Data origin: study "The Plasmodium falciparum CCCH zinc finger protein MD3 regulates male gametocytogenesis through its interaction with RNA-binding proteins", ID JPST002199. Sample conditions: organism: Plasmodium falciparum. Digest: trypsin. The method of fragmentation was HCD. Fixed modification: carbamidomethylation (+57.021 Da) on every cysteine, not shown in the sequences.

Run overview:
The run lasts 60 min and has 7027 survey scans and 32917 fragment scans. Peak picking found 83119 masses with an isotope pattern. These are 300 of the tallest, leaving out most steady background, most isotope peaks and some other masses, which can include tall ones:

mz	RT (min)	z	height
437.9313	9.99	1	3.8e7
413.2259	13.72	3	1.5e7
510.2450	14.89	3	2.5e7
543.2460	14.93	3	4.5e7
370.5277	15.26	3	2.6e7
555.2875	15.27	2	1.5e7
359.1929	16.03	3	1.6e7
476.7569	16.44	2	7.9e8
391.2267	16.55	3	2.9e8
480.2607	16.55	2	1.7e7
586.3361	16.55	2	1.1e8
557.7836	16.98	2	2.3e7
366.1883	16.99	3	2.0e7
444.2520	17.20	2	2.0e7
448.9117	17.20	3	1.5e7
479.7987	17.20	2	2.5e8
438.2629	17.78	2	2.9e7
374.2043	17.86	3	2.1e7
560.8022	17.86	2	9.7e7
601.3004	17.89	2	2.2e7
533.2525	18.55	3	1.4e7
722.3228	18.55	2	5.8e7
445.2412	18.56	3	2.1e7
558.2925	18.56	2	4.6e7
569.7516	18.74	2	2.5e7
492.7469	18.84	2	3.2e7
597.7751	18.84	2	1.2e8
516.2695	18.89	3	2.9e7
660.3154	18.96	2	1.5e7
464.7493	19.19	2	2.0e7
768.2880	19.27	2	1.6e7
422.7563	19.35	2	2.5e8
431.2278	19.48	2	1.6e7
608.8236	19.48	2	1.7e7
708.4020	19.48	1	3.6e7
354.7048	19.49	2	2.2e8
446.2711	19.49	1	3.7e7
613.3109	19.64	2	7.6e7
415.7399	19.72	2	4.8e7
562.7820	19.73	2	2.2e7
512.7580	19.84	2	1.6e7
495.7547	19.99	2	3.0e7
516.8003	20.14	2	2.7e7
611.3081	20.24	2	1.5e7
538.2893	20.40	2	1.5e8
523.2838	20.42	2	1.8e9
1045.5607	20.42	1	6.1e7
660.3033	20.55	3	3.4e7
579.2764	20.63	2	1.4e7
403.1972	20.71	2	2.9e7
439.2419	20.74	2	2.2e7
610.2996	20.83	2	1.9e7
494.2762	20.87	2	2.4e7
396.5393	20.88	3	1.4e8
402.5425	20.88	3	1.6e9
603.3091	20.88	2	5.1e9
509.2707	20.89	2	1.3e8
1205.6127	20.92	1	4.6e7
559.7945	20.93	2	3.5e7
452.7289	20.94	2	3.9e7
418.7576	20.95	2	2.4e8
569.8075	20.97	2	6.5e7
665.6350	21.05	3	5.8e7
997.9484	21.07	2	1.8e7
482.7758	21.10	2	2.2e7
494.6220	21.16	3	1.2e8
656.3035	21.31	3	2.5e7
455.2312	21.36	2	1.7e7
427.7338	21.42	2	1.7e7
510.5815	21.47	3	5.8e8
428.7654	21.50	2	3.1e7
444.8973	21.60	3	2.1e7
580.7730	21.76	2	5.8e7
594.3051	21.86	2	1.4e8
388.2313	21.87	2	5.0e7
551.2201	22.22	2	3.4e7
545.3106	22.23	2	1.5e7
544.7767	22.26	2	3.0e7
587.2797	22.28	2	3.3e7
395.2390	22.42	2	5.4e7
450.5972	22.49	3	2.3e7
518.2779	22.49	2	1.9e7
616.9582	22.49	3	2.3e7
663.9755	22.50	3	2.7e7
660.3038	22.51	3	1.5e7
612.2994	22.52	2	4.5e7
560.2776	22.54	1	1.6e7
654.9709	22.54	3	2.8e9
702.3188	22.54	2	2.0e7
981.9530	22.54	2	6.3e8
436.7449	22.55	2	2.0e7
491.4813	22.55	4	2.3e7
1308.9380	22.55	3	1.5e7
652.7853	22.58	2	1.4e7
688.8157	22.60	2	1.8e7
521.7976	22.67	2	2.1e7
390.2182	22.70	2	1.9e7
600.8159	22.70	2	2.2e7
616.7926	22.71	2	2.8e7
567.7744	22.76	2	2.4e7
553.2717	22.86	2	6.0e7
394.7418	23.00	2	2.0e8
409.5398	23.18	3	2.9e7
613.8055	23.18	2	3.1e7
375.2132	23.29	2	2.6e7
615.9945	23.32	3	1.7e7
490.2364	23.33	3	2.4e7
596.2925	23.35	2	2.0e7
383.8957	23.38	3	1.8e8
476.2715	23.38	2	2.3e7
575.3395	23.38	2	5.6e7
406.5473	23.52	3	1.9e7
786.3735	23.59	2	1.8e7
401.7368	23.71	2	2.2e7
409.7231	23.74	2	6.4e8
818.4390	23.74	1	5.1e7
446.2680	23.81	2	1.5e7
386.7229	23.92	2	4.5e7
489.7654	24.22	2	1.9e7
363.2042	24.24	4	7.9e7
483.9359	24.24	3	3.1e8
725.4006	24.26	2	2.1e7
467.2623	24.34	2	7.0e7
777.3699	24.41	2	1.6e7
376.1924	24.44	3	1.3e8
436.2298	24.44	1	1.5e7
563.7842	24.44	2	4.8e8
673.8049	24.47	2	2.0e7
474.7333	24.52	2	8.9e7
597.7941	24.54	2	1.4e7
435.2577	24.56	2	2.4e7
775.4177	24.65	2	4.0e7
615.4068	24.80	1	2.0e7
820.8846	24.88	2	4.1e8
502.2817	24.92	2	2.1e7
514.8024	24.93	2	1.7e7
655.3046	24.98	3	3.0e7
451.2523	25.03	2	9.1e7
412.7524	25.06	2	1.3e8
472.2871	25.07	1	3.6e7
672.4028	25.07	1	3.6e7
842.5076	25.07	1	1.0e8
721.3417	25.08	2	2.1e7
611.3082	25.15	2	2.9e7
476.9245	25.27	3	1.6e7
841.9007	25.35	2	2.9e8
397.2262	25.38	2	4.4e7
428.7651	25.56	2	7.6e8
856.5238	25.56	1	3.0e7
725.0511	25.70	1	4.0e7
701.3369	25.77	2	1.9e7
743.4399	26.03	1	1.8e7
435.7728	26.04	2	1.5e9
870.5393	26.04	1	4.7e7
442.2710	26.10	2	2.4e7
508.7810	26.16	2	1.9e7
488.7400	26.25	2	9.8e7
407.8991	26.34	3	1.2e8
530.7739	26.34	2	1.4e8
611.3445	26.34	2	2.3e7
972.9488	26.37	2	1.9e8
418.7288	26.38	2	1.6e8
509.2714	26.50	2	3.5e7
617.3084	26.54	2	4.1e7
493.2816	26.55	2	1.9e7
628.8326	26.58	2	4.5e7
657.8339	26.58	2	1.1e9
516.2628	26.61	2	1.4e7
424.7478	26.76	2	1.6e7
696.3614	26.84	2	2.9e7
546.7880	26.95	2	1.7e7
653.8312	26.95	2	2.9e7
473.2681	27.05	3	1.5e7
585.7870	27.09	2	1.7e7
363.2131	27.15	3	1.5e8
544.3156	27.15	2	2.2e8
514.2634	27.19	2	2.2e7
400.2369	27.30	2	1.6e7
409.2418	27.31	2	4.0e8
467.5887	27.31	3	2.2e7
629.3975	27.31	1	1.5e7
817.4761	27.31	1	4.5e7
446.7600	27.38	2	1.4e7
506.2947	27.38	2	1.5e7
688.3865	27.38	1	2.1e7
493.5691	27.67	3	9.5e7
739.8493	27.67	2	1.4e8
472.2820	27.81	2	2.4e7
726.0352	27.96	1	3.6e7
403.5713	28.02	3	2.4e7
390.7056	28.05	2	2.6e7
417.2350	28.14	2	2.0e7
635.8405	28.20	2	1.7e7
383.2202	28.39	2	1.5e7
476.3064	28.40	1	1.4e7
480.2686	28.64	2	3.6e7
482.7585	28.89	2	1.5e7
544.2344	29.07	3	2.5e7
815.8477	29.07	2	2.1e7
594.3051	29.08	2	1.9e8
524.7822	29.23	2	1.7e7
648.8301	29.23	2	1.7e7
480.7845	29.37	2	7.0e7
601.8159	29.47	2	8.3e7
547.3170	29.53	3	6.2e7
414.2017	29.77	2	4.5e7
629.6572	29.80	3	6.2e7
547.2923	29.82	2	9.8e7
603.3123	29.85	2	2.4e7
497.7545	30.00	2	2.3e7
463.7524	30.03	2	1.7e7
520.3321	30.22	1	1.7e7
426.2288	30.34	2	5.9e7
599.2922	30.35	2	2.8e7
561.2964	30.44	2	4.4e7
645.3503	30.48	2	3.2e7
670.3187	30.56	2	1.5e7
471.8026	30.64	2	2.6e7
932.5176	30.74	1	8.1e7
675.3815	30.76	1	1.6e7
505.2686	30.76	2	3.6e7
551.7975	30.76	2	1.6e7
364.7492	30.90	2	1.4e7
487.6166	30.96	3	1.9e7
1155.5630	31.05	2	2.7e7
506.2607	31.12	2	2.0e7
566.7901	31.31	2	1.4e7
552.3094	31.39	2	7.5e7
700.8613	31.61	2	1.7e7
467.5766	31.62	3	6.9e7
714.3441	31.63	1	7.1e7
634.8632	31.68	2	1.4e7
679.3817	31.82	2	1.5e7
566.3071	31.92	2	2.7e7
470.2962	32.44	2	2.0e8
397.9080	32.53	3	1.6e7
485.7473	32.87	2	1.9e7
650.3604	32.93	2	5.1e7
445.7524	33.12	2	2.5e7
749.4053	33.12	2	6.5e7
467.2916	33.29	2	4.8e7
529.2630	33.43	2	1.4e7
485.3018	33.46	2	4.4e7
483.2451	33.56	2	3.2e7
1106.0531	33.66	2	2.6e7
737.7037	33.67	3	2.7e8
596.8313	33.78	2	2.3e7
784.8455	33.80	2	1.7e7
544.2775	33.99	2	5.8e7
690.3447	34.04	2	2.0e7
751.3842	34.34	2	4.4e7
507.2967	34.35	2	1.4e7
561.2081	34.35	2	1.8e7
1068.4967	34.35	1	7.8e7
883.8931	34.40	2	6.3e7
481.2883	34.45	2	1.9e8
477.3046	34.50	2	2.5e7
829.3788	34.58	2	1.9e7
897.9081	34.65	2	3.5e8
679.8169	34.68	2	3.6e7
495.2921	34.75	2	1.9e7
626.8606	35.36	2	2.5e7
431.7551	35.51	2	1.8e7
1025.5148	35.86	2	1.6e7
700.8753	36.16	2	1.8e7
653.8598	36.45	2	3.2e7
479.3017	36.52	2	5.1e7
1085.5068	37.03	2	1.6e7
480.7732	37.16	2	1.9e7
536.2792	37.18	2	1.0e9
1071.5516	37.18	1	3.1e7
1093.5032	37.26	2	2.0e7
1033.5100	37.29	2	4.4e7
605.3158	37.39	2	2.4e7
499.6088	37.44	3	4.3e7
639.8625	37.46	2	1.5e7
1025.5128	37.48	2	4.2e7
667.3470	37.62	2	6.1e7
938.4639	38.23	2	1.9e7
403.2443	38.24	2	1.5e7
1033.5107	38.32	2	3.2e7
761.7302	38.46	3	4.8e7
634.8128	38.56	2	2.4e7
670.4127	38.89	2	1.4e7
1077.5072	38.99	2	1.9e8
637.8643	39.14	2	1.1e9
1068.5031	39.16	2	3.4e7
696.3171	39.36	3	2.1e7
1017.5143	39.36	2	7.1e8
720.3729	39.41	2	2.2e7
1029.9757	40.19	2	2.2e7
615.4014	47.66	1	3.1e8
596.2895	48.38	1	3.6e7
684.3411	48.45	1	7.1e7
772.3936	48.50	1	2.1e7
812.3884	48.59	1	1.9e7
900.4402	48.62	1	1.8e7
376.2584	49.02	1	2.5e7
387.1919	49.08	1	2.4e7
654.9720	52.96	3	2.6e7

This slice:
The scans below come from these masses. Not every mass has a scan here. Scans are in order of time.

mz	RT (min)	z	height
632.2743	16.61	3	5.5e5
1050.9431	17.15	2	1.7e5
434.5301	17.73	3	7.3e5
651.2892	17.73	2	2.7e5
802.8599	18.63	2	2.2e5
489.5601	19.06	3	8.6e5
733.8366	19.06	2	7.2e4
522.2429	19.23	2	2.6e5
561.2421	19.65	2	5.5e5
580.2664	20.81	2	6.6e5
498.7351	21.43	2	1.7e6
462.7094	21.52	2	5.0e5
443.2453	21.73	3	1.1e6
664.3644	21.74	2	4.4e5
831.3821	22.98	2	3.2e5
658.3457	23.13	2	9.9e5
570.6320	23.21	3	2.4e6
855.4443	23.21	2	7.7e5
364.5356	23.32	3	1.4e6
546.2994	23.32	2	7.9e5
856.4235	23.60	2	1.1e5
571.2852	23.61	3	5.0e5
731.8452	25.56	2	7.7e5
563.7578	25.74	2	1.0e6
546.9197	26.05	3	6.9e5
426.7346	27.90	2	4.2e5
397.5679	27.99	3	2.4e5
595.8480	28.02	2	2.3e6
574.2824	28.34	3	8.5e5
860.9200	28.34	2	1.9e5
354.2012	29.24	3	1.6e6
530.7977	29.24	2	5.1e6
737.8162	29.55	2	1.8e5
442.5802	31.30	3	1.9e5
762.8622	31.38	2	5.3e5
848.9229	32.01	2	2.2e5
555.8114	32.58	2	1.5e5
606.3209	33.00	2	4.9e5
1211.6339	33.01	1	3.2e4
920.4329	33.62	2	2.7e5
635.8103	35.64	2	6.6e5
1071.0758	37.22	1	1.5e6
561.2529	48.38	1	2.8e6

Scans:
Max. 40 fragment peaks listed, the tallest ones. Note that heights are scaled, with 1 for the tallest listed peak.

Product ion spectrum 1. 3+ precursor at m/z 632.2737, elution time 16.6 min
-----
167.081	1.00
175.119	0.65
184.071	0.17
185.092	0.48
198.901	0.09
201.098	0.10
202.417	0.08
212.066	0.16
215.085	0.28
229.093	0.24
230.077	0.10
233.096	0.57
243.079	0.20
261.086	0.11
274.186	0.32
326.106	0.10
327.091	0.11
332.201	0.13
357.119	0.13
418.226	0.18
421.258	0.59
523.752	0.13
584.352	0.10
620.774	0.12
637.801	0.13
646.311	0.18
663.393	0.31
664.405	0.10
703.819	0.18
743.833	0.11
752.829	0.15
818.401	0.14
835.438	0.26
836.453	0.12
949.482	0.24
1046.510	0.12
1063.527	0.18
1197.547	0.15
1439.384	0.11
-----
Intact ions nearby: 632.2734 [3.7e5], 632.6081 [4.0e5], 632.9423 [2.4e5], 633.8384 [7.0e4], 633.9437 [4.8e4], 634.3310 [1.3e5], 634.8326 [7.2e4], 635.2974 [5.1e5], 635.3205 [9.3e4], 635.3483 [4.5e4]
Candidates:
1. EMNNDNNNNGDNKFVR, probability 99%
Fragment matches: [(175.119, "y1"), (274.186, "y2"), (421.258, "y3"), (663.393, "y5"), (332.201, "y5++"), (835.438, "y7"), (418.226, "y7++"), (949.482, "y8"), (1063.527, "y9"), (646.311, "y11++"), (703.819, "y12++"), (261.086, "b2"), (818.401, "y7-NH3"), (1046.510, "y9-NH3"), (523.752, "y9-NH3++"), (637.801, "y11-NH3++"), (243.079, "b2-H2O"), (357.119, "b3-H2O"), (233.096, "a2"), (201.098, "int(NN-CO)"), (229.093, "int(NN)"), (230.077, "int(ND)")]

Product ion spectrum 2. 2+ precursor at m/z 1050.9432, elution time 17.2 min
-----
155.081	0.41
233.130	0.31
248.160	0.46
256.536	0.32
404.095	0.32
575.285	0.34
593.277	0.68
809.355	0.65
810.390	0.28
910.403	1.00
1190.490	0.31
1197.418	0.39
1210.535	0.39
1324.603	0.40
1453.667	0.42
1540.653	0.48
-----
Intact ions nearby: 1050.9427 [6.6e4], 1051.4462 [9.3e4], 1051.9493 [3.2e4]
Candidates:
1. GPYENSENSNVTSESEETK, probability 90%
Fragment matches: [(248.160, "y2"), (593.277, "y5"), (809.355, "y7"), (910.403, "y8"), (1210.535, "y11"), (1324.603, "y12"), (1540.653, "y14"), (155.081, "b2")]

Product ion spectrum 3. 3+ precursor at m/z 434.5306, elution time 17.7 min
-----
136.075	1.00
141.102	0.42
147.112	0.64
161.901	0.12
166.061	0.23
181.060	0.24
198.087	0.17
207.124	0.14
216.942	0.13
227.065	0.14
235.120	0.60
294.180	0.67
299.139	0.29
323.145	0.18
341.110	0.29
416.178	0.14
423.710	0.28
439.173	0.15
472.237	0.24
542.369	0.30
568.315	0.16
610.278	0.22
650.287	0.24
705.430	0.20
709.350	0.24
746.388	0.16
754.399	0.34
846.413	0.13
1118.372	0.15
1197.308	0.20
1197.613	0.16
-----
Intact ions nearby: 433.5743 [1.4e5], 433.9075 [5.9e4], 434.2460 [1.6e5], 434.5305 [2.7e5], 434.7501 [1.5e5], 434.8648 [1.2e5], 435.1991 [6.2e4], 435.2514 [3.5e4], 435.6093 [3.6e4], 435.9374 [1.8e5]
Candidates:
1. QDDPHVSNDFK, probability 99%
Fragment matches: [(147.112, "y1"), (294.180, "y2"), (610.278, "y5"), (709.350, "y6"), (846.413, "y7"), (423.710, "y7++"), (472.237, "y8++"), (227.065, "b2-NH3"), (341.110, "b3-H2O"), (416.178, "int(VSND)"), (650.287, "int(PHVSND)")]

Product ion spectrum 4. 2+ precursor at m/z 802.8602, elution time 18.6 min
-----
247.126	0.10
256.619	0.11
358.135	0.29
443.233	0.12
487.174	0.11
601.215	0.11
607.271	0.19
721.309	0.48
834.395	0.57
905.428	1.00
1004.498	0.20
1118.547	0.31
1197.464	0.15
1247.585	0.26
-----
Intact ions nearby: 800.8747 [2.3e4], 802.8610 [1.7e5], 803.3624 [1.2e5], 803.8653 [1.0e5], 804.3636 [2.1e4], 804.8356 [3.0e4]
Candidates:
1. NDQENVALNSSEER, probability 99%
Fragment matches: [(607.271, "y5"), (721.309, "y6"), (834.395, "y7"), (905.428, "y8"), (1004.498, "y9"), (1118.547, "y10"), (1247.585, "y11"), (358.135, "b3"), (487.174, "b4"), (601.215, "b5")]

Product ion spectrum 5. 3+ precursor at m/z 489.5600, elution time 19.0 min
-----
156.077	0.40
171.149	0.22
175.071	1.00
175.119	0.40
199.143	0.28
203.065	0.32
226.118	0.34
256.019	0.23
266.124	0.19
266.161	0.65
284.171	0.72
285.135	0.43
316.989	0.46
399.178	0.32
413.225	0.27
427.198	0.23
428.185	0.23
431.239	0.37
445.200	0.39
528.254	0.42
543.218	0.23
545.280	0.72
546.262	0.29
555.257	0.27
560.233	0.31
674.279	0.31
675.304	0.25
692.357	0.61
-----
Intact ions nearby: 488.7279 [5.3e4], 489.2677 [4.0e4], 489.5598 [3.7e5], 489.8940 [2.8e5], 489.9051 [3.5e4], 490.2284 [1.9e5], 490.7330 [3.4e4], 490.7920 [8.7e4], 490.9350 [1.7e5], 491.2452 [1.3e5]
Candidates:
1. DSNKDNTFNFHK, probability 99%
Fragment matches: [(284.171, "y2"), (431.239, "y3"), (545.280, "y4"), (692.357, "y5"), (203.065, "b2"), (445.200, "b4"), (560.233, "b5"), (674.279, "b6"), (266.161, "y2-H2O"), (413.225, "y3-H2O"), (528.254, "y4-NH3"), (427.198, "b4-H2O"), (428.185, "b4-NH3"), (175.071, "a2"), (285.135, "int(FH)"), (399.178, "int(NFH)")]

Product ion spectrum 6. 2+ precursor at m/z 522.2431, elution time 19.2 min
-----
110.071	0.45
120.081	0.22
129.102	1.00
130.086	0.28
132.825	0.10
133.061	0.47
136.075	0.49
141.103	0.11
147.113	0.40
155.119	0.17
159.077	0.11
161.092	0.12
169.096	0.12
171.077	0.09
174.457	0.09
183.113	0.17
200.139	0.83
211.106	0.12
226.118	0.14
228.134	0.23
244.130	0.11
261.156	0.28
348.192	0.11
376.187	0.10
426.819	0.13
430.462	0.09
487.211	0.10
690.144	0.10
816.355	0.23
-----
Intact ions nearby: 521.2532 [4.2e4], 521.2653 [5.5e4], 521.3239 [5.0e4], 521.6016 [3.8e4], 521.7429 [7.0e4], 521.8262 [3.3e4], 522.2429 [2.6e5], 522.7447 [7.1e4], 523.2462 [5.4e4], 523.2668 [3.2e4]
Candidates:
1. NLNYYDNK, probability 70%
Fragment matches: [(147.113, "y1"), (261.156, "y2"), (376.187, "y3"), (816.355, "y6"), (228.134, "b2"), (129.102, "y1-H2O"), (130.086, "y1-NH3"), (244.130, "y2-NH3"), (211.106, "b2-NH3"), (200.139, "a2"), (136.075, "immonium Y")]

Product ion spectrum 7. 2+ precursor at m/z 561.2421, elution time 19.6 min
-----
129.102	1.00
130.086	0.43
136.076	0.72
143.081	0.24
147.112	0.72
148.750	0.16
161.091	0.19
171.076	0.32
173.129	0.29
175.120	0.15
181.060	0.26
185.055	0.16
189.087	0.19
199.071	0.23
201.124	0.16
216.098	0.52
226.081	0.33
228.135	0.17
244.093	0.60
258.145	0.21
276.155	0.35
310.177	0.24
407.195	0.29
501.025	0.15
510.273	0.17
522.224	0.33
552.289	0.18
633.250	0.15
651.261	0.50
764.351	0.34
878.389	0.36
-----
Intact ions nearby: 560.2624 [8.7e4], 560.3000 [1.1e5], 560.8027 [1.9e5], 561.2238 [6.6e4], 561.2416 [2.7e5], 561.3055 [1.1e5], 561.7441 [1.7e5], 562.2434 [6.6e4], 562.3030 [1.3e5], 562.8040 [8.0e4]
Candidates:
1. NENIEDMEK, probability 99%
Fragment matches: [(147.112, "y1"), (276.155, "y2"), (407.195, "y3"), (522.224, "y4"), (651.261, "y5"), (764.351, "y6"), (878.389, "y7"), (244.093, "b2"), (129.102, "y1-H2O"), (130.086, "y1-NH3"), (258.145, "y2-H2O"), (633.250, "y5-H2O"), (226.081, "b2-H2O"), (216.098, "a2"), (228.135, "int(NI)")]

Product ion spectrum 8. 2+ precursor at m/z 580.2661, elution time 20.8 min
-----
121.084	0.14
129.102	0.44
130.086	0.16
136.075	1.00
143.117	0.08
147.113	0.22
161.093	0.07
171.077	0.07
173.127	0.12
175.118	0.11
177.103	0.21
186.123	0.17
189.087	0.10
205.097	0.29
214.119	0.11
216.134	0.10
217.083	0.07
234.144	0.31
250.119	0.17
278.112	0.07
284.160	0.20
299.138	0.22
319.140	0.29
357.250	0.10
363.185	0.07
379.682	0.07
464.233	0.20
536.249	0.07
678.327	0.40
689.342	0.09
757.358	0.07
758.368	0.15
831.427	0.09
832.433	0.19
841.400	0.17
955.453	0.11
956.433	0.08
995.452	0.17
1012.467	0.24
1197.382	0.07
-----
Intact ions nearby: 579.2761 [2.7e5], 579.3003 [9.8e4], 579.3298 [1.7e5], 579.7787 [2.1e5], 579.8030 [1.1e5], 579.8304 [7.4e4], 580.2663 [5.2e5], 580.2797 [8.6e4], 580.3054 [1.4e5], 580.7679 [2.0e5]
Candidates:
1. FGNYVDTESK, probability 99%
Fragment matches: [(147.113, "y1"), (234.144, "y2"), (363.185, "y3"), (464.233, "y4"), (678.327, "y6"), (841.400, "y7"), (955.453, "y8"), (1012.467, "y9"), (205.097, "b2"), (319.140, "b3"), (129.102, "y1-H2O"), (130.086, "y1-NH3"), (216.134, "y2-H2O"), (177.103, "a2"), (189.087, "int(DT-CO)"), (217.083, "int(DT)"), (250.119, "int(NY-CO)"), (278.112, "int(NY)"), (136.075, "immonium Y")]

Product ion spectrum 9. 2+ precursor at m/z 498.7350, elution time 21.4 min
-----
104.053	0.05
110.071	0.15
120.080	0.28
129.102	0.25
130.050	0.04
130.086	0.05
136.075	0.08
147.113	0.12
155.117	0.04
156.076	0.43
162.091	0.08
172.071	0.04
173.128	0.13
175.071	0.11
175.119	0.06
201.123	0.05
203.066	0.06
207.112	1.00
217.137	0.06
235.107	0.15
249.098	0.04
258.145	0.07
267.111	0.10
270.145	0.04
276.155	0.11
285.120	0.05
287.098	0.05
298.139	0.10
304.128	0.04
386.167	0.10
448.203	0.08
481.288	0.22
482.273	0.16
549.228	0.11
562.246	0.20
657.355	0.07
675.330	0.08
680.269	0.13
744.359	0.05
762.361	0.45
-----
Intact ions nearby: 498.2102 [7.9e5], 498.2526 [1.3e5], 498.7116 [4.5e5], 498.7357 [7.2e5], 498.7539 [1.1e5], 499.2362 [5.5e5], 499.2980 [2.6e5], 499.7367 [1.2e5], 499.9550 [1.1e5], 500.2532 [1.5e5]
Candidates:
1. SFSINGDEK, probability 99%
Fragment matches: [(147.113, "y1"), (276.155, "y2"), (448.203, "y4"), (562.246, "y5"), (675.330, "y6"), (762.361, "y7"), (235.107, "b2"), (129.102, "y1-H2O"), (130.086, "y1-NH3"), (258.145, "y2-H2O"), (304.128, "b3-H2O"), (207.112, "a2"), (172.071, "int(NG)"), (173.128, "int(SI-CO)"), (201.123, "int(SI)"), (287.098, "int(NGD)"), (120.080, "immonium F")]

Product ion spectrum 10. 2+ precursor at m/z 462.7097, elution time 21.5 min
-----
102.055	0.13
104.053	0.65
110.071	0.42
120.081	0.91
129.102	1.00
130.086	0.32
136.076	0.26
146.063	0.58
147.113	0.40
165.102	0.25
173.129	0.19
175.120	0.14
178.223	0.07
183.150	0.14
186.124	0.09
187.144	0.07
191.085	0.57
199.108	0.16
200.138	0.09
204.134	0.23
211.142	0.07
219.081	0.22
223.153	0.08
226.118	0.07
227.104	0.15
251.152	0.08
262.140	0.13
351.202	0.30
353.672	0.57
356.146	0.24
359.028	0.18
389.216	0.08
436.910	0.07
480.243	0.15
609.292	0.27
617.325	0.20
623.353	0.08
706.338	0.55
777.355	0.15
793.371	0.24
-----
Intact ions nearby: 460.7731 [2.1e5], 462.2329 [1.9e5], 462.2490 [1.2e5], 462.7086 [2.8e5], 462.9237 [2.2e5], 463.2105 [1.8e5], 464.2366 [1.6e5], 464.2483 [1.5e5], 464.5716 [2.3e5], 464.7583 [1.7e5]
Candidates:
1. MSPEEFGK, probability 99%
Fragment matches: [(147.113, "y1"), (204.134, "y2"), (351.202, "y3"), (480.243, "y4"), (609.292, "y5"), (706.338, "y6"), (353.672, "y6++"), (793.371, "y7"), (219.081, "b2"), (129.102, "y1-H2O"), (130.086, "y1-NH3"), (186.124, "y2-H2O"), (191.085, "a2"), (199.108, "int(PE-CO)"), (227.104, "int(PE)"), (356.146, "int(PEE)"), (102.055, "immonium E"), (104.053, "immonium M"), (120.081, "immonium F")]

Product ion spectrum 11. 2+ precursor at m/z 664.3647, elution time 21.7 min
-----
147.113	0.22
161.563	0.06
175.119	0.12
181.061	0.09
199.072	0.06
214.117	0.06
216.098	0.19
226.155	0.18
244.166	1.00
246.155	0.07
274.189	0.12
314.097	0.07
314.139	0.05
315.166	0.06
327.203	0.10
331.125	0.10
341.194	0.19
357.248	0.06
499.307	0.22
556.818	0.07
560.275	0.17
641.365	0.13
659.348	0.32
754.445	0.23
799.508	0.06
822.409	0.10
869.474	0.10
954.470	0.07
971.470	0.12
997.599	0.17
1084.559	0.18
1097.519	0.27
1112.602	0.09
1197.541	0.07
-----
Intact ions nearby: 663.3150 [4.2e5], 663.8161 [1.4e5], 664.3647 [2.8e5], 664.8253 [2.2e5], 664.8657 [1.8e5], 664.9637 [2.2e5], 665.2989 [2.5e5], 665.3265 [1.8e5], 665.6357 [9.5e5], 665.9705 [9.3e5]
Candidates:
1. SQDPTKSVQIPK, probability 99%
Fragment matches: [(147.113, "y1"), (244.166, "y2"), (357.248, "y3"), (799.508, "y7"), (997.599, "y9"), (499.307, "y9++"), (556.818, "y10++"), (216.098, "b2"), (331.125, "b3"), (971.470, "b9"), (1084.559, "b10"), (226.155, "y2-H2O"), (327.203, "y6-H2O++"), (199.072, "b2-NH3"), (314.097, "b3-NH3"), (315.166, "int(SVQ)"), (641.365, "int(PTKSVQ)")]

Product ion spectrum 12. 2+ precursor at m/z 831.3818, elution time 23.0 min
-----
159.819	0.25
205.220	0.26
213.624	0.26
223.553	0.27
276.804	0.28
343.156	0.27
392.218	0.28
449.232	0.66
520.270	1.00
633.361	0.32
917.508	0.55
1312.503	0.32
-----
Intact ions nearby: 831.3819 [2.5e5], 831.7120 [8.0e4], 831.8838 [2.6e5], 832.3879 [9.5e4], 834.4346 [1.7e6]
Candidates:
1. IDNDDGDGGGLIAGTGSK, probability 90%
Fragment matches: [(392.218, "y4"), (449.232, "y5"), (520.270, "y6"), (633.361, "y7"), (917.508, "y11"), (343.156, "b3")]

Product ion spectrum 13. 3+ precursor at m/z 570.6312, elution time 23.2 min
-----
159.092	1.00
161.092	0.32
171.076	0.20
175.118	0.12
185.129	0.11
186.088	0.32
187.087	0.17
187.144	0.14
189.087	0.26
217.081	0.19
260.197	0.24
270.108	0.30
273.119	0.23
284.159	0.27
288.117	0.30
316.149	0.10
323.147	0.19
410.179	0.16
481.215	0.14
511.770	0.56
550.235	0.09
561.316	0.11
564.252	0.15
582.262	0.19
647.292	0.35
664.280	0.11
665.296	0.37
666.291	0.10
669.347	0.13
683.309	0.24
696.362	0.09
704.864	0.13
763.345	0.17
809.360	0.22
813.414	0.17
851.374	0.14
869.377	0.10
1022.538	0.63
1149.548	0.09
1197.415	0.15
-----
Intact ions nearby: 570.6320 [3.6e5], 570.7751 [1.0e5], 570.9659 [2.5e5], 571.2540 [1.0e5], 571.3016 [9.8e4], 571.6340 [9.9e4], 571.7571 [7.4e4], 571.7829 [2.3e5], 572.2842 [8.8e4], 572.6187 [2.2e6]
Candidates:
1. STIASEVPNHNSNVLK, probability 90%
Fragment matches: [(260.197, "y2"), (1022.538, "y9"), (511.770, "y9++"), (669.347, "y12++"), (704.864, "y13++"), (189.087, "b2"), (171.076, "b2-H2O"), (284.159, "b3-H2O"), (161.092, "a2"), (270.108, "int(ASE-H2O)"), (288.117, "int(ASE)"), (316.149, "int(SEV)"), (550.235, "int(PNHNS)"), (664.280, "int(PNHNSN)")]

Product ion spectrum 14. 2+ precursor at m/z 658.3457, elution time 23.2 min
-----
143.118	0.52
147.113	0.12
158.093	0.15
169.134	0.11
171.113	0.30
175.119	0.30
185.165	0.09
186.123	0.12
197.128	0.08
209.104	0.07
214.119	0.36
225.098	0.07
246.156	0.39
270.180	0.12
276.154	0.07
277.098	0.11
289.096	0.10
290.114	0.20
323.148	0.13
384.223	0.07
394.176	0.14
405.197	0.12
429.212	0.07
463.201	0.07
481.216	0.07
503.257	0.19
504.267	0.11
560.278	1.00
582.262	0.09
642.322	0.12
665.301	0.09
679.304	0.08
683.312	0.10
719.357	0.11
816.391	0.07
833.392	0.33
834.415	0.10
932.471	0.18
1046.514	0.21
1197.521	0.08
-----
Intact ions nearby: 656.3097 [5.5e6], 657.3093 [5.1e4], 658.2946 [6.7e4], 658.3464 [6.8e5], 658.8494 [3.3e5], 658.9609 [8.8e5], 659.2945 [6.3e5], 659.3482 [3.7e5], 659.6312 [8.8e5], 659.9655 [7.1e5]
Candidates:
1. GIVNVNSQVEEK, probability 99%
Fragment matches: [(147.113, "y1"), (276.154, "y2"), (405.197, "y3"), (504.267, "y4"), (719.357, "y6"), (833.392, "y7"), (932.471, "y8"), (1046.514, "y9"), (171.113, "b2"), (270.180, "b3"), (384.223, "b4"), (143.118, "a2"), (429.212, "int(VNSQ)")]

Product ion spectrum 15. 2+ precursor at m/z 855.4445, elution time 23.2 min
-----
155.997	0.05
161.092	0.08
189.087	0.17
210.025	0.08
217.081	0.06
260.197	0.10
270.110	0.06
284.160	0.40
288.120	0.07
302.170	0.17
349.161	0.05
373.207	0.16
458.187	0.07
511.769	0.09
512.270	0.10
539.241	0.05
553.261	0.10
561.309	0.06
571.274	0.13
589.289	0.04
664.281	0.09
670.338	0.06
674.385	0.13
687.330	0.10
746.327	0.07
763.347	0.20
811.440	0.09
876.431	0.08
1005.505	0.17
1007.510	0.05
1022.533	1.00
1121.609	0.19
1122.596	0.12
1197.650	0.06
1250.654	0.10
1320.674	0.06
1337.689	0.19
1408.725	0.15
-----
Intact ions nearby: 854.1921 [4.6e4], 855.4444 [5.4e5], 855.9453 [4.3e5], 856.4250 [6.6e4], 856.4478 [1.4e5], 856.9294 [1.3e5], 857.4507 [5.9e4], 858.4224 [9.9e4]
Same neutral mass as scan 13, at another charge and at about the same time. The peaks in common include that scan's b2, y2, y9 and y9++.
Candidates:
1. STIASEVPNHNSNVLK, probability 99%
Fragment matches: [(260.197, "y2"), (674.385, "y6"), (811.440, "y7"), (1022.533, "y9"), (511.769, "y9++"), (1121.609, "y10"), (561.309, "y10++"), (1250.654, "y11"), (1337.689, "y12"), (1408.725, "y13"), (189.087, "b2"), (302.170, "b3"), (373.207, "b4"), (589.289, "b6"), (1005.505, "y9-NH3"), (1320.674, "y12-NH3"), (284.160, "b3-H2O"), (571.274, "b6-H2O"), (670.338, "b7-H2O"), (161.092, "a2"), (217.081, "int(SE)"), (270.110, "int(ASE-H2O)"), (288.120, "int(ASE)"), (349.161, "int(PNH)"), (664.281, "int(PNHNSN)"), (512.270, "y9++ isotope")]

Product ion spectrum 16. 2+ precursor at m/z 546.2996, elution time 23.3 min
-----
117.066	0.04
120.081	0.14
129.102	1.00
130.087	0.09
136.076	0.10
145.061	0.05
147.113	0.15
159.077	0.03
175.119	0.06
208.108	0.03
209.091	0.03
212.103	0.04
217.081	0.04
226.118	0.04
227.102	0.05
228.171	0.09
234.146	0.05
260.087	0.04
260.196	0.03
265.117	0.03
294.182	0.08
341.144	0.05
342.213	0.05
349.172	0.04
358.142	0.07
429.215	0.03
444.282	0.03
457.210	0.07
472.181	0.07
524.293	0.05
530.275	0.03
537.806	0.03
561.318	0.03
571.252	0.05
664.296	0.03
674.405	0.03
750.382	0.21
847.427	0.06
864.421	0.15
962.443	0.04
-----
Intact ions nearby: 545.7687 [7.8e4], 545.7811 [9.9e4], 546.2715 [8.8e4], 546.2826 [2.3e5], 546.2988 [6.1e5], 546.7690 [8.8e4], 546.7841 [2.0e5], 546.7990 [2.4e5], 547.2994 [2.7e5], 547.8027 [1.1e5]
Candidates:
1. VKNPEMVFK, probability 99%
Fragment matches: [(147.113, "y1"), (294.182, "y2"), (524.293, "y4"), (750.382, "y6"), (864.421, "y7"), (228.171, "b2"), (342.213, "b3"), (129.102, "y1-H2O"), (130.087, "y1-NH3"), (341.144, "int(NPE)"), (358.142, "int(PEM)"), (457.210, "int(PEMV)"), (120.081, "immonium F")]

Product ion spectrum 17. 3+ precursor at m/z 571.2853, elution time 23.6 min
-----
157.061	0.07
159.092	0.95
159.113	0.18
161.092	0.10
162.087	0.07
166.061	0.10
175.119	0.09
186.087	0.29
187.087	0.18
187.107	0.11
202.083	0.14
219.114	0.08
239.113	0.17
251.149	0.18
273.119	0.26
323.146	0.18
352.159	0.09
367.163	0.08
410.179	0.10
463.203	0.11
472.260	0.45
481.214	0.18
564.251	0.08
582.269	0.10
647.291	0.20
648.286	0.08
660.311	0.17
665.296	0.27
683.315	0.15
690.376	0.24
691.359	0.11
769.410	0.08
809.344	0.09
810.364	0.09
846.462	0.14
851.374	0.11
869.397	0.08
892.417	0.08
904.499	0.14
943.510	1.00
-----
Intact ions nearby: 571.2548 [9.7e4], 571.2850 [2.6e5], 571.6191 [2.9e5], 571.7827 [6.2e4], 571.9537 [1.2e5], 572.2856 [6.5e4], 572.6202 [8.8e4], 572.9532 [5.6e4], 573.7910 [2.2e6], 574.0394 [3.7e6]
Candidates:
1. VSTSSSGYPGVSWNKR, probability 90%
Fragment matches: [(175.119, "y1"), (690.376, "y5"), (846.462, "y7"), (943.510, "y8"), (472.260, "y8++"), (187.107, "b2"), (159.113, "a2"), (159.092, "immonium W")]

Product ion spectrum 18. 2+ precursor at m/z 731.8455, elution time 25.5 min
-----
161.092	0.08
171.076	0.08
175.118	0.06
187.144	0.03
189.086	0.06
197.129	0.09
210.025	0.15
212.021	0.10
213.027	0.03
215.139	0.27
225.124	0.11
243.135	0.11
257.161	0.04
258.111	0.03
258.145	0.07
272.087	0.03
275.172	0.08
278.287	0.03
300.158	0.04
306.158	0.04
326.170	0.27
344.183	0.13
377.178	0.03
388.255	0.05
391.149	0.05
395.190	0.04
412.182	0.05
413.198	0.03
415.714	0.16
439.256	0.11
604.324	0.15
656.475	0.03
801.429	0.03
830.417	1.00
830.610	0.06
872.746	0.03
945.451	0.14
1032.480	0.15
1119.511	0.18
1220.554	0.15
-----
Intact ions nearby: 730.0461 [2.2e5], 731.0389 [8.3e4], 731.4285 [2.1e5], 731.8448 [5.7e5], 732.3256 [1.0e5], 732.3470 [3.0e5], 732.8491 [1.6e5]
Candidates:
1. ELTSSDPEGQIMR, probability 99%
Fragment matches: [(175.118, "y1"), (306.158, "y2"), (604.324, "y5"), (830.417, "y7"), (415.714, "y7++"), (945.451, "y8"), (1032.480, "y9"), (1119.511, "y10"), (1220.554, "y11"), (243.135, "b2"), (344.183, "b3"), (225.124, "b2-H2O"), (326.170, "b3-H2O"), (413.198, "b4-H2O"), (215.139, "a2"), (161.092, "int(TS-CO)"), (171.076, "int(TS-H2O)"), (189.086, "int(TS)"), (391.149, "int(TSSD)"), (412.182, "int(PEGQ)")]

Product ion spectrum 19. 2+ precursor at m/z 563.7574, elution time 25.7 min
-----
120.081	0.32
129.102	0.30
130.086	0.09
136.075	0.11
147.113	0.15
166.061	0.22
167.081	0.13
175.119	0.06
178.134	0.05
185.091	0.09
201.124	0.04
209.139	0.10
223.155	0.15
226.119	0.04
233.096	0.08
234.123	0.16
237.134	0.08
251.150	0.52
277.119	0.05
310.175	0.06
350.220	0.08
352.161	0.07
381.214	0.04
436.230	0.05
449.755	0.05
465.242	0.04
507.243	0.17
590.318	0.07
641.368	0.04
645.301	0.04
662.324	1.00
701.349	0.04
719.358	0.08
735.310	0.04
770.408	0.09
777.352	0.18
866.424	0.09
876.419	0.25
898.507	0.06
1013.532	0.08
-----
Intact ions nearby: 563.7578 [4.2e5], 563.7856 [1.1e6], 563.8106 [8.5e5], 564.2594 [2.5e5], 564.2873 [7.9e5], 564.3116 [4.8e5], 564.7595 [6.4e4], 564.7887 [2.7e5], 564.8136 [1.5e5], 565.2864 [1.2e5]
Candidates:
1. EMFENDTLK, probability 99%
Fragment matches: [(147.113, "y1"), (590.318, "y5"), (719.358, "y6"), (866.424, "y7"), (129.102, "y1-H2O"), (130.086, "y1-NH3"), (701.349, "y6-H2O"), (233.096, "a2"), (120.081, "immonium F")]
Apparently also in the isolation window: LHVDPENFR/2 at m/z 563.79, with y1 175.119, b2 251.150, b3 350.220, y3 436.230, b4 465.242, y5 662.324, y6 777.352, y7 876.419

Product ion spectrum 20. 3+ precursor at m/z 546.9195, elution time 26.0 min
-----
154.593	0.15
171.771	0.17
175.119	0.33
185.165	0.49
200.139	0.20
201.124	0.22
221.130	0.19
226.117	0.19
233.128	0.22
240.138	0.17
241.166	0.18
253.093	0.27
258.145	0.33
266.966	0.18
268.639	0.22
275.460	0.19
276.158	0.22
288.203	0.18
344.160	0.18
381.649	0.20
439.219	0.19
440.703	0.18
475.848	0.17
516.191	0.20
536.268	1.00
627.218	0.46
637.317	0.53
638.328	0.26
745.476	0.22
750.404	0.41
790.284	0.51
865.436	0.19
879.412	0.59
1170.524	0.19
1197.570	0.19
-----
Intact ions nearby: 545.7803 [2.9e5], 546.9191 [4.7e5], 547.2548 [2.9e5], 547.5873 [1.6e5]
Candidates:
1. MDHDQYVITPYEK, probability 99%
Fragment matches: [(276.158, "y2"), (439.219, "y3"), (536.268, "y4"), (268.639, "y4++"), (637.317, "y5"), (750.404, "y6"), (627.218, "b5"), (790.284, "b6"), (258.145, "y2-H2O")]

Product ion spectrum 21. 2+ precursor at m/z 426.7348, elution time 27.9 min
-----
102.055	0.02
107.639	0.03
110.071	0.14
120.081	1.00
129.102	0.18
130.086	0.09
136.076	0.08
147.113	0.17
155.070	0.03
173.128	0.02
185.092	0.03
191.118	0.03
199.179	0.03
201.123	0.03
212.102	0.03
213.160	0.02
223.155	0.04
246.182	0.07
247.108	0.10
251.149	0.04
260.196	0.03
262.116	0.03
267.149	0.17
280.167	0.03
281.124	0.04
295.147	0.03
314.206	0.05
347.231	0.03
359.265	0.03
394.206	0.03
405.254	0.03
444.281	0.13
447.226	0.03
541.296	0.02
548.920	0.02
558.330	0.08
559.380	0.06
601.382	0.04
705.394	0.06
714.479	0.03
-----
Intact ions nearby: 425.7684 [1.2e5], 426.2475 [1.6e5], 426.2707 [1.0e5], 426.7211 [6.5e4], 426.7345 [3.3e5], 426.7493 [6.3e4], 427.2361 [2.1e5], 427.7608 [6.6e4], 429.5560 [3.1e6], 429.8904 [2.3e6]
Candidates:
1. FFNPSLK, probability 99%
Fragment matches: [(147.113, "y1"), (260.196, "y2"), (347.231, "y3"), (444.281, "y4"), (558.330, "y5"), (705.394, "y6"), (295.147, "b2"), (129.102, "y1-H2O"), (130.086, "y1-NH3"), (541.296, "y5-NH3"), (267.149, "a2"), (173.128, "int(SL-CO)"), (185.092, "int(PS)"), (201.123, "int(SL)"), (212.102, "int(NP)"), (262.116, "int(FN)"), (120.081, "immonium F")]

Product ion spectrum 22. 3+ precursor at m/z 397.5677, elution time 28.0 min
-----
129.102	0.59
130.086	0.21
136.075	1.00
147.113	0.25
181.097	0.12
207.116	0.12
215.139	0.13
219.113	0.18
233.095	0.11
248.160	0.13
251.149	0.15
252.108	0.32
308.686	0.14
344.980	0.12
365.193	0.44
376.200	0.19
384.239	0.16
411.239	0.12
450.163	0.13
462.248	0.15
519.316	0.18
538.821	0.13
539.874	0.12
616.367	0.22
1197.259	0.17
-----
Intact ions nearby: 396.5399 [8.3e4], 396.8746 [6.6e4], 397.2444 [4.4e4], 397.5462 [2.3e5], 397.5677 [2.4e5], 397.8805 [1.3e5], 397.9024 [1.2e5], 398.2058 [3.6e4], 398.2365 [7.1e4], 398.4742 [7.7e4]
Candidates:
1. NHLPLPASITK, probability 99%
Fragment matches: [(147.113, "y1"), (248.160, "y2"), (519.316, "y5"), (616.367, "y6"), (308.686, "y6++"), (538.821, "y10++"), (252.108, "b2"), (365.193, "b3"), (462.248, "b4"), (129.102, "y1-H2O"), (130.086, "y1-NH3")]

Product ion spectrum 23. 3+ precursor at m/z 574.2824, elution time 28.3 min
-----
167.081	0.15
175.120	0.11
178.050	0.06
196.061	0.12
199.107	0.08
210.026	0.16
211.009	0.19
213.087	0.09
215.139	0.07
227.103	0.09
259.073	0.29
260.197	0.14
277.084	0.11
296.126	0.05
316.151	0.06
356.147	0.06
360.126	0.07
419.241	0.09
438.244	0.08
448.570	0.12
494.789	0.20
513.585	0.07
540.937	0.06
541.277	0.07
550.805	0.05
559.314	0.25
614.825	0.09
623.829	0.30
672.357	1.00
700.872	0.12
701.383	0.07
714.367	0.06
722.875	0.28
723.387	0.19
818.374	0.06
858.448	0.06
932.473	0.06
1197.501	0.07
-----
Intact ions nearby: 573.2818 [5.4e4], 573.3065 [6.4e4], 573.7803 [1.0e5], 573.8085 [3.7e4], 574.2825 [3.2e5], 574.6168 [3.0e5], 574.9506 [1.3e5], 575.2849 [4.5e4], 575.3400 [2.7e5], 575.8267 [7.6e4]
Candidates:
1. EM(ox)TPEEIVNSRPFR, probability 99%
Fragment matches: [(175.120, "y1"), (419.241, "y3"), (438.244, "y7++"), (494.789, "y8++"), (559.314, "y9++"), (623.829, "y10++"), (672.357, "y11++"), (448.570, "y11+++"), (722.875, "y12++"), (277.084, "b2"), (858.448, "y7-NH3"), (550.805, "y9-NH3++"), (614.825, "y10-H2O++"), (714.367, "y12-NH3++"), (213.087, "b2-CH4SO"), (259.073, "b2-H2O"), (360.126, "b3-H2O"), (199.107, "int(TP)"), (227.103, "int(PE)"), (356.147, "int(PEE)")]

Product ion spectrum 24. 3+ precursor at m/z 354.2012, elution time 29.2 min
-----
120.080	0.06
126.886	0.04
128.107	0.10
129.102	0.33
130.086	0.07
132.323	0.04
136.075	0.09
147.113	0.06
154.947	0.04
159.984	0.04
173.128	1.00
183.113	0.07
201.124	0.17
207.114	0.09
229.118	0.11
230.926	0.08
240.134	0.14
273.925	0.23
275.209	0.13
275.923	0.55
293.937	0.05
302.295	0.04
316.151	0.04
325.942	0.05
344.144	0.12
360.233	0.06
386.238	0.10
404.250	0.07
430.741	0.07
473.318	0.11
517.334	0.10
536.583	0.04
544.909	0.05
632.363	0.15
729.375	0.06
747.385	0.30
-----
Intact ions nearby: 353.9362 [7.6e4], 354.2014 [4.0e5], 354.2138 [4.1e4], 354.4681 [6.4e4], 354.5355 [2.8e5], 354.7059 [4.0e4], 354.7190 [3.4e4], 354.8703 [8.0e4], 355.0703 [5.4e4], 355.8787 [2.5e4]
Candidates:
1. SILDDIEKK, probability 99%
Fragment matches: [(147.113, "y1"), (275.209, "y2"), (404.250, "y3"), (517.334, "y4"), (632.363, "y5"), (747.385, "y6"), (430.741, "y7++"), (201.124, "b2"), (129.102, "y1-H2O"), (130.086, "y1-NH3"), (386.238, "y3-H2O"), (729.375, "y6-H2O"), (183.113, "b2-H2O"), (173.128, "a2"), (229.118, "int(LD)"), (344.144, "int(LDD)")]

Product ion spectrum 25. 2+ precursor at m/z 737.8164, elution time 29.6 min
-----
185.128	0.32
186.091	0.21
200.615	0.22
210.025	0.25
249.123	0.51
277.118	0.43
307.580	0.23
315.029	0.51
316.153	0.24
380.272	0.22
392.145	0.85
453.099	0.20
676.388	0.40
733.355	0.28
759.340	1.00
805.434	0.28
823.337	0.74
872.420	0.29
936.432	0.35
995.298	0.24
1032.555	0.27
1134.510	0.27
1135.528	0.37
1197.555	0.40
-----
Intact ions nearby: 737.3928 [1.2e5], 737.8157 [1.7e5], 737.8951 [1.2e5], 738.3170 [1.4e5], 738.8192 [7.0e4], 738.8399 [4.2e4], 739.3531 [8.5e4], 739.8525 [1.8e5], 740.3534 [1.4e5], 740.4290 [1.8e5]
Candidates:
1. FEDFLGSM(ox)ENNR, probability 90%
Fragment matches: [(823.337, "y7"), (936.432, "y8"), (277.118, "b2"), (392.145, "b3"), (759.340, "y7-CH4SO"), (872.420, "y8-CH4SO"), (1134.510, "y10-CH4SO"), (249.123, "a2")]

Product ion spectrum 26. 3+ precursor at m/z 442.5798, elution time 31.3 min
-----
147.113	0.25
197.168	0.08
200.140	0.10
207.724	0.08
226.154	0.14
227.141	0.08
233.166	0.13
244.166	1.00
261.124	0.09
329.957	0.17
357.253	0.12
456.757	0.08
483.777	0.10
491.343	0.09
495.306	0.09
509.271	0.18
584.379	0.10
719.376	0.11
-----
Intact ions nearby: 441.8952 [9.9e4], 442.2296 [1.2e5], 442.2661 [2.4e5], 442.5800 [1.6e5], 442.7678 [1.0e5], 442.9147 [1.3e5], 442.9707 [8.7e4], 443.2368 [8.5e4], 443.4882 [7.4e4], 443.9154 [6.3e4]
Candidates:
1. AKFLFPYNTPK, probability 90%
Fragment matches: [(147.113, "y1"), (244.166, "y2"), (719.376, "y6"), (200.140, "b2"), (226.154, "y2-H2O"), (227.141, "y2-NH3"), (261.124, "int(PY)")]

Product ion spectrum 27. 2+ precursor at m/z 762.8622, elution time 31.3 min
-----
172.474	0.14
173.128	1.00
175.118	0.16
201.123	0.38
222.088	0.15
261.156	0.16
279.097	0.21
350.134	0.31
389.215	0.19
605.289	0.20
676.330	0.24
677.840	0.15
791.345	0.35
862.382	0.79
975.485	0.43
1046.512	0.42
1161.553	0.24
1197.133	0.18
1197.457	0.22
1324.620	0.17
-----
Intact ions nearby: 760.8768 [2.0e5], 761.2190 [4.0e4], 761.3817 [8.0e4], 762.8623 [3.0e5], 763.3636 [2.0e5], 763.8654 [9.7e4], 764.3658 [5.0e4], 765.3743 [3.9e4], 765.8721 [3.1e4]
Candidates:
1. SLYDALADASEQNK, probability 99%
Fragment matches: [(261.156, "y2"), (389.215, "y3"), (605.289, "y5"), (676.330, "y6"), (791.345, "y7"), (862.382, "y8"), (975.485, "y9"), (1046.512, "y10"), (1161.553, "y11"), (1324.620, "y12"), (201.123, "b2"), (173.128, "a2"), (279.097, "int(YD)"), (350.134, "int(YDA)")]

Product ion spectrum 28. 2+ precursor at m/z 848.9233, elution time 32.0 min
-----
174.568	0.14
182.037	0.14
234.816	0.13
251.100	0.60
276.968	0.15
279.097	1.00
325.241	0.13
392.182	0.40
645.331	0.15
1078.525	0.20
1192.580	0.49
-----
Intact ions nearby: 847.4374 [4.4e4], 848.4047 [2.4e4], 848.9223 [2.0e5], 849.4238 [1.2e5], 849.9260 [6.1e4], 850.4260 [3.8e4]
Candidates:
1. DYIINDISSSNNITK, probability 90%
Fragment matches: [(1078.525, "y10"), (1192.580, "y11"), (279.097, "b2"), (392.182, "b3"), (251.100, "a2")]

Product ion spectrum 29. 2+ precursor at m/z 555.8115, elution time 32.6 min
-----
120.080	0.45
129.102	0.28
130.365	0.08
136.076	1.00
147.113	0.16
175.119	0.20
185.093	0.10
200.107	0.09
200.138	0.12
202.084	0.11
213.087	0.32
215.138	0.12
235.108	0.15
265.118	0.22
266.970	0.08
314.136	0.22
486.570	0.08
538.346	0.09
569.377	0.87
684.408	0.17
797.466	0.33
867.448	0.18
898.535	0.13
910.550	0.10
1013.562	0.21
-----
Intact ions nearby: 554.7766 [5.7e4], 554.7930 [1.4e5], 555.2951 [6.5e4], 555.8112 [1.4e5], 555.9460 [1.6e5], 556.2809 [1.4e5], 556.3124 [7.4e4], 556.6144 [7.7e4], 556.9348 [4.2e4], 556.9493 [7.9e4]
Candidates:
1. PDTLDPALLR, probability 50%
2. PDTLDPALIR, probability 50%
Fragment matches under the best match: [(175.119, "y1"), (569.377, "y5"), (684.408, "y6"), (898.535, "y8"), (1013.562, "y9"), (213.087, "b2"), (314.136, "b3"), (185.093, "a2")]

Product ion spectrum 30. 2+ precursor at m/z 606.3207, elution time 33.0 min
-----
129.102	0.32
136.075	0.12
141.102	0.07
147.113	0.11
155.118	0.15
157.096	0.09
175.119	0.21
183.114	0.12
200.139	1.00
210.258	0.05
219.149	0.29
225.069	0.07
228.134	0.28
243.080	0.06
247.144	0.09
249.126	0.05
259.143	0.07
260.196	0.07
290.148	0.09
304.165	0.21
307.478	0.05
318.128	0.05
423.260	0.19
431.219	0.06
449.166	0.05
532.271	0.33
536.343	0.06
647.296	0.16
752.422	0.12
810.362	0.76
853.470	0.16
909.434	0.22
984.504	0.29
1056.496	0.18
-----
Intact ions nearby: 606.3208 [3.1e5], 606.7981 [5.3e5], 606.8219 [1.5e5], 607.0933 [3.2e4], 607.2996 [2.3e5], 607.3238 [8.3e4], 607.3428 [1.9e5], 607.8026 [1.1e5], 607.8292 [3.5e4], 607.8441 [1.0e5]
Candidates:
1. NIMTSEIYLK, probability 99%
Fragment matches: [(147.113, "y1"), (260.196, "y2"), (423.260, "y3"), (536.343, "y4"), (752.422, "y6"), (853.470, "y7"), (984.504, "y8"), (228.134, "b2"), (129.102, "y1-H2O"), (200.139, "a2"), (318.128, "int(TSE)"), (449.166, "int(MTSE)"), (136.075, "immonium Y")]
Apparently also in the isolation window: GVFVYDIEDR/2 at m/z 606.80, with b2 157.096, y1 175.119, y2 290.148, b3 304.165, y4 532.271, y5 647.296, y6 810.362, y7 909.434, y8 1056.496

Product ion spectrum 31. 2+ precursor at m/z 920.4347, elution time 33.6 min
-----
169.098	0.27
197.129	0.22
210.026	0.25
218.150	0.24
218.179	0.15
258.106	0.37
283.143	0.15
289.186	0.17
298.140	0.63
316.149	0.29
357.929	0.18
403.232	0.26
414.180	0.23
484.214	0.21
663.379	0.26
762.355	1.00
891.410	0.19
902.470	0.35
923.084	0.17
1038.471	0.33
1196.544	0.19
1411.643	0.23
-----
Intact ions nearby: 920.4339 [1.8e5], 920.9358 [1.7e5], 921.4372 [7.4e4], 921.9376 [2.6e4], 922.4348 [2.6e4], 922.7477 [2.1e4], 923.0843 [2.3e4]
Candidates:
1. VSEITNSAFEPANMMAK, probability 90%
Fragment matches: [(218.150, "y2"), (762.355, "y7"), (891.410, "y8"), (1038.471, "y9"), (1196.544, "y11"), (1411.643, "y13"), (316.149, "b3"), (169.098, "b2-H2O"), (298.140, "b3-H2O"), (283.143, "int(PAN)"), (414.180, "int(PANM)")]

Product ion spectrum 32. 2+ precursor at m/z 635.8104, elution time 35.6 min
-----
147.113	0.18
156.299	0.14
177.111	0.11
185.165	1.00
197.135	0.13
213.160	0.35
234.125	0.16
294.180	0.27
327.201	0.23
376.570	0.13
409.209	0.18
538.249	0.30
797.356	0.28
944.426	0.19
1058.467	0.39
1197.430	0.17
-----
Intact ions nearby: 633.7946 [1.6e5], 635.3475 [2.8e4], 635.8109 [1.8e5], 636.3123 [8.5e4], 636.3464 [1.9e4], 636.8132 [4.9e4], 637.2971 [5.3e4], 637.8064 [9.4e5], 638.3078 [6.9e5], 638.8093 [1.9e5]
Candidates:
1. LVNFCVEDFK, probability 99%
Fragment matches: [(147.113, "y1"), (294.180, "y2"), (409.209, "y3"), (538.249, "y4"), (797.356, "y6"), (944.426, "y7"), (1058.467, "y8"), (213.160, "b2"), (327.201, "b3"), (185.165, "a2")]

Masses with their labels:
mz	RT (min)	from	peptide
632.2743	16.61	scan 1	EMNNDNNNNGDNKFVR
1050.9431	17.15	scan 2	GPYENSENSNVTSESEETK
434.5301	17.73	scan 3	QDDPHVSNDFK
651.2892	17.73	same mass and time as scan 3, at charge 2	QDDPHVSNDFK
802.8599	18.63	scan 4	NDQENVALNSSEER
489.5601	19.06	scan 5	DSNKDNTFNFHK
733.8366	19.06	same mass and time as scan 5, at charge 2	DSNKDNTFNFHK
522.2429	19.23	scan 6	NLNYYDNK (uncertain)
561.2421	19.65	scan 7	NENIEDMEK
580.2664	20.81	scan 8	FGNYVDTESK
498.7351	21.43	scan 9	SFSINGDEK
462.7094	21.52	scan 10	MSPEEFGK
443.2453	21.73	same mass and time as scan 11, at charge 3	SQDPTKSVQIPK
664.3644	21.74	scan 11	SQDPTKSVQIPK
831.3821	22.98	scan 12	IDNDDGDGGGLIAGTGSK
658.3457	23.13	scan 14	GIVNVNSQVEEK
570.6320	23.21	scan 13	STIASEVPNHNSNVLK
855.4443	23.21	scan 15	STIASEVPNHNSNVLK
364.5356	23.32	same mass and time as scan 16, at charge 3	VKNPEMVFK
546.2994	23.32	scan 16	VKNPEMVFK
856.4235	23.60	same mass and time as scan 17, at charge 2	VSTSSSGYPGVSWNKR
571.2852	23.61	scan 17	VSTSSSGYPGVSWNKR
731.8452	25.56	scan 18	ELTSSDPEGQIMR
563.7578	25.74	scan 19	EMFENDTLK
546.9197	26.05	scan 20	MDHDQYVITPYEK
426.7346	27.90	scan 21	FFNPSLK
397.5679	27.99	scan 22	NHLPLPASITK
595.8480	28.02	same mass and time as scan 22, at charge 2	NHLPLPASITK
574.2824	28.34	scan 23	EM(ox)TPEEIVNSRPFR
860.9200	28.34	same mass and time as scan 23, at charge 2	EM(ox)TPEEIVNSRPFR
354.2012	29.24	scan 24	SILDDIEKK
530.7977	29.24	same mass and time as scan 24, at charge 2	SILDDIEKK
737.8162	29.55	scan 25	FEDFLGSM(ox)ENNR
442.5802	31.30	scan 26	AKFLFPYNTPK
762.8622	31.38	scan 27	SLYDALADASEQNK
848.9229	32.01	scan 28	DYIINDISSSNNITK
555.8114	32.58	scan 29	PDTLDPALLR (I or L uncertain)
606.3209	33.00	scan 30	NIMTSEIYLK
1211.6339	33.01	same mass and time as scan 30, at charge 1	NIMTSEIYLK
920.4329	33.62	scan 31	VSEITNSAFEPANMMAK
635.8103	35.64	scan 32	LVNFCVEDFK
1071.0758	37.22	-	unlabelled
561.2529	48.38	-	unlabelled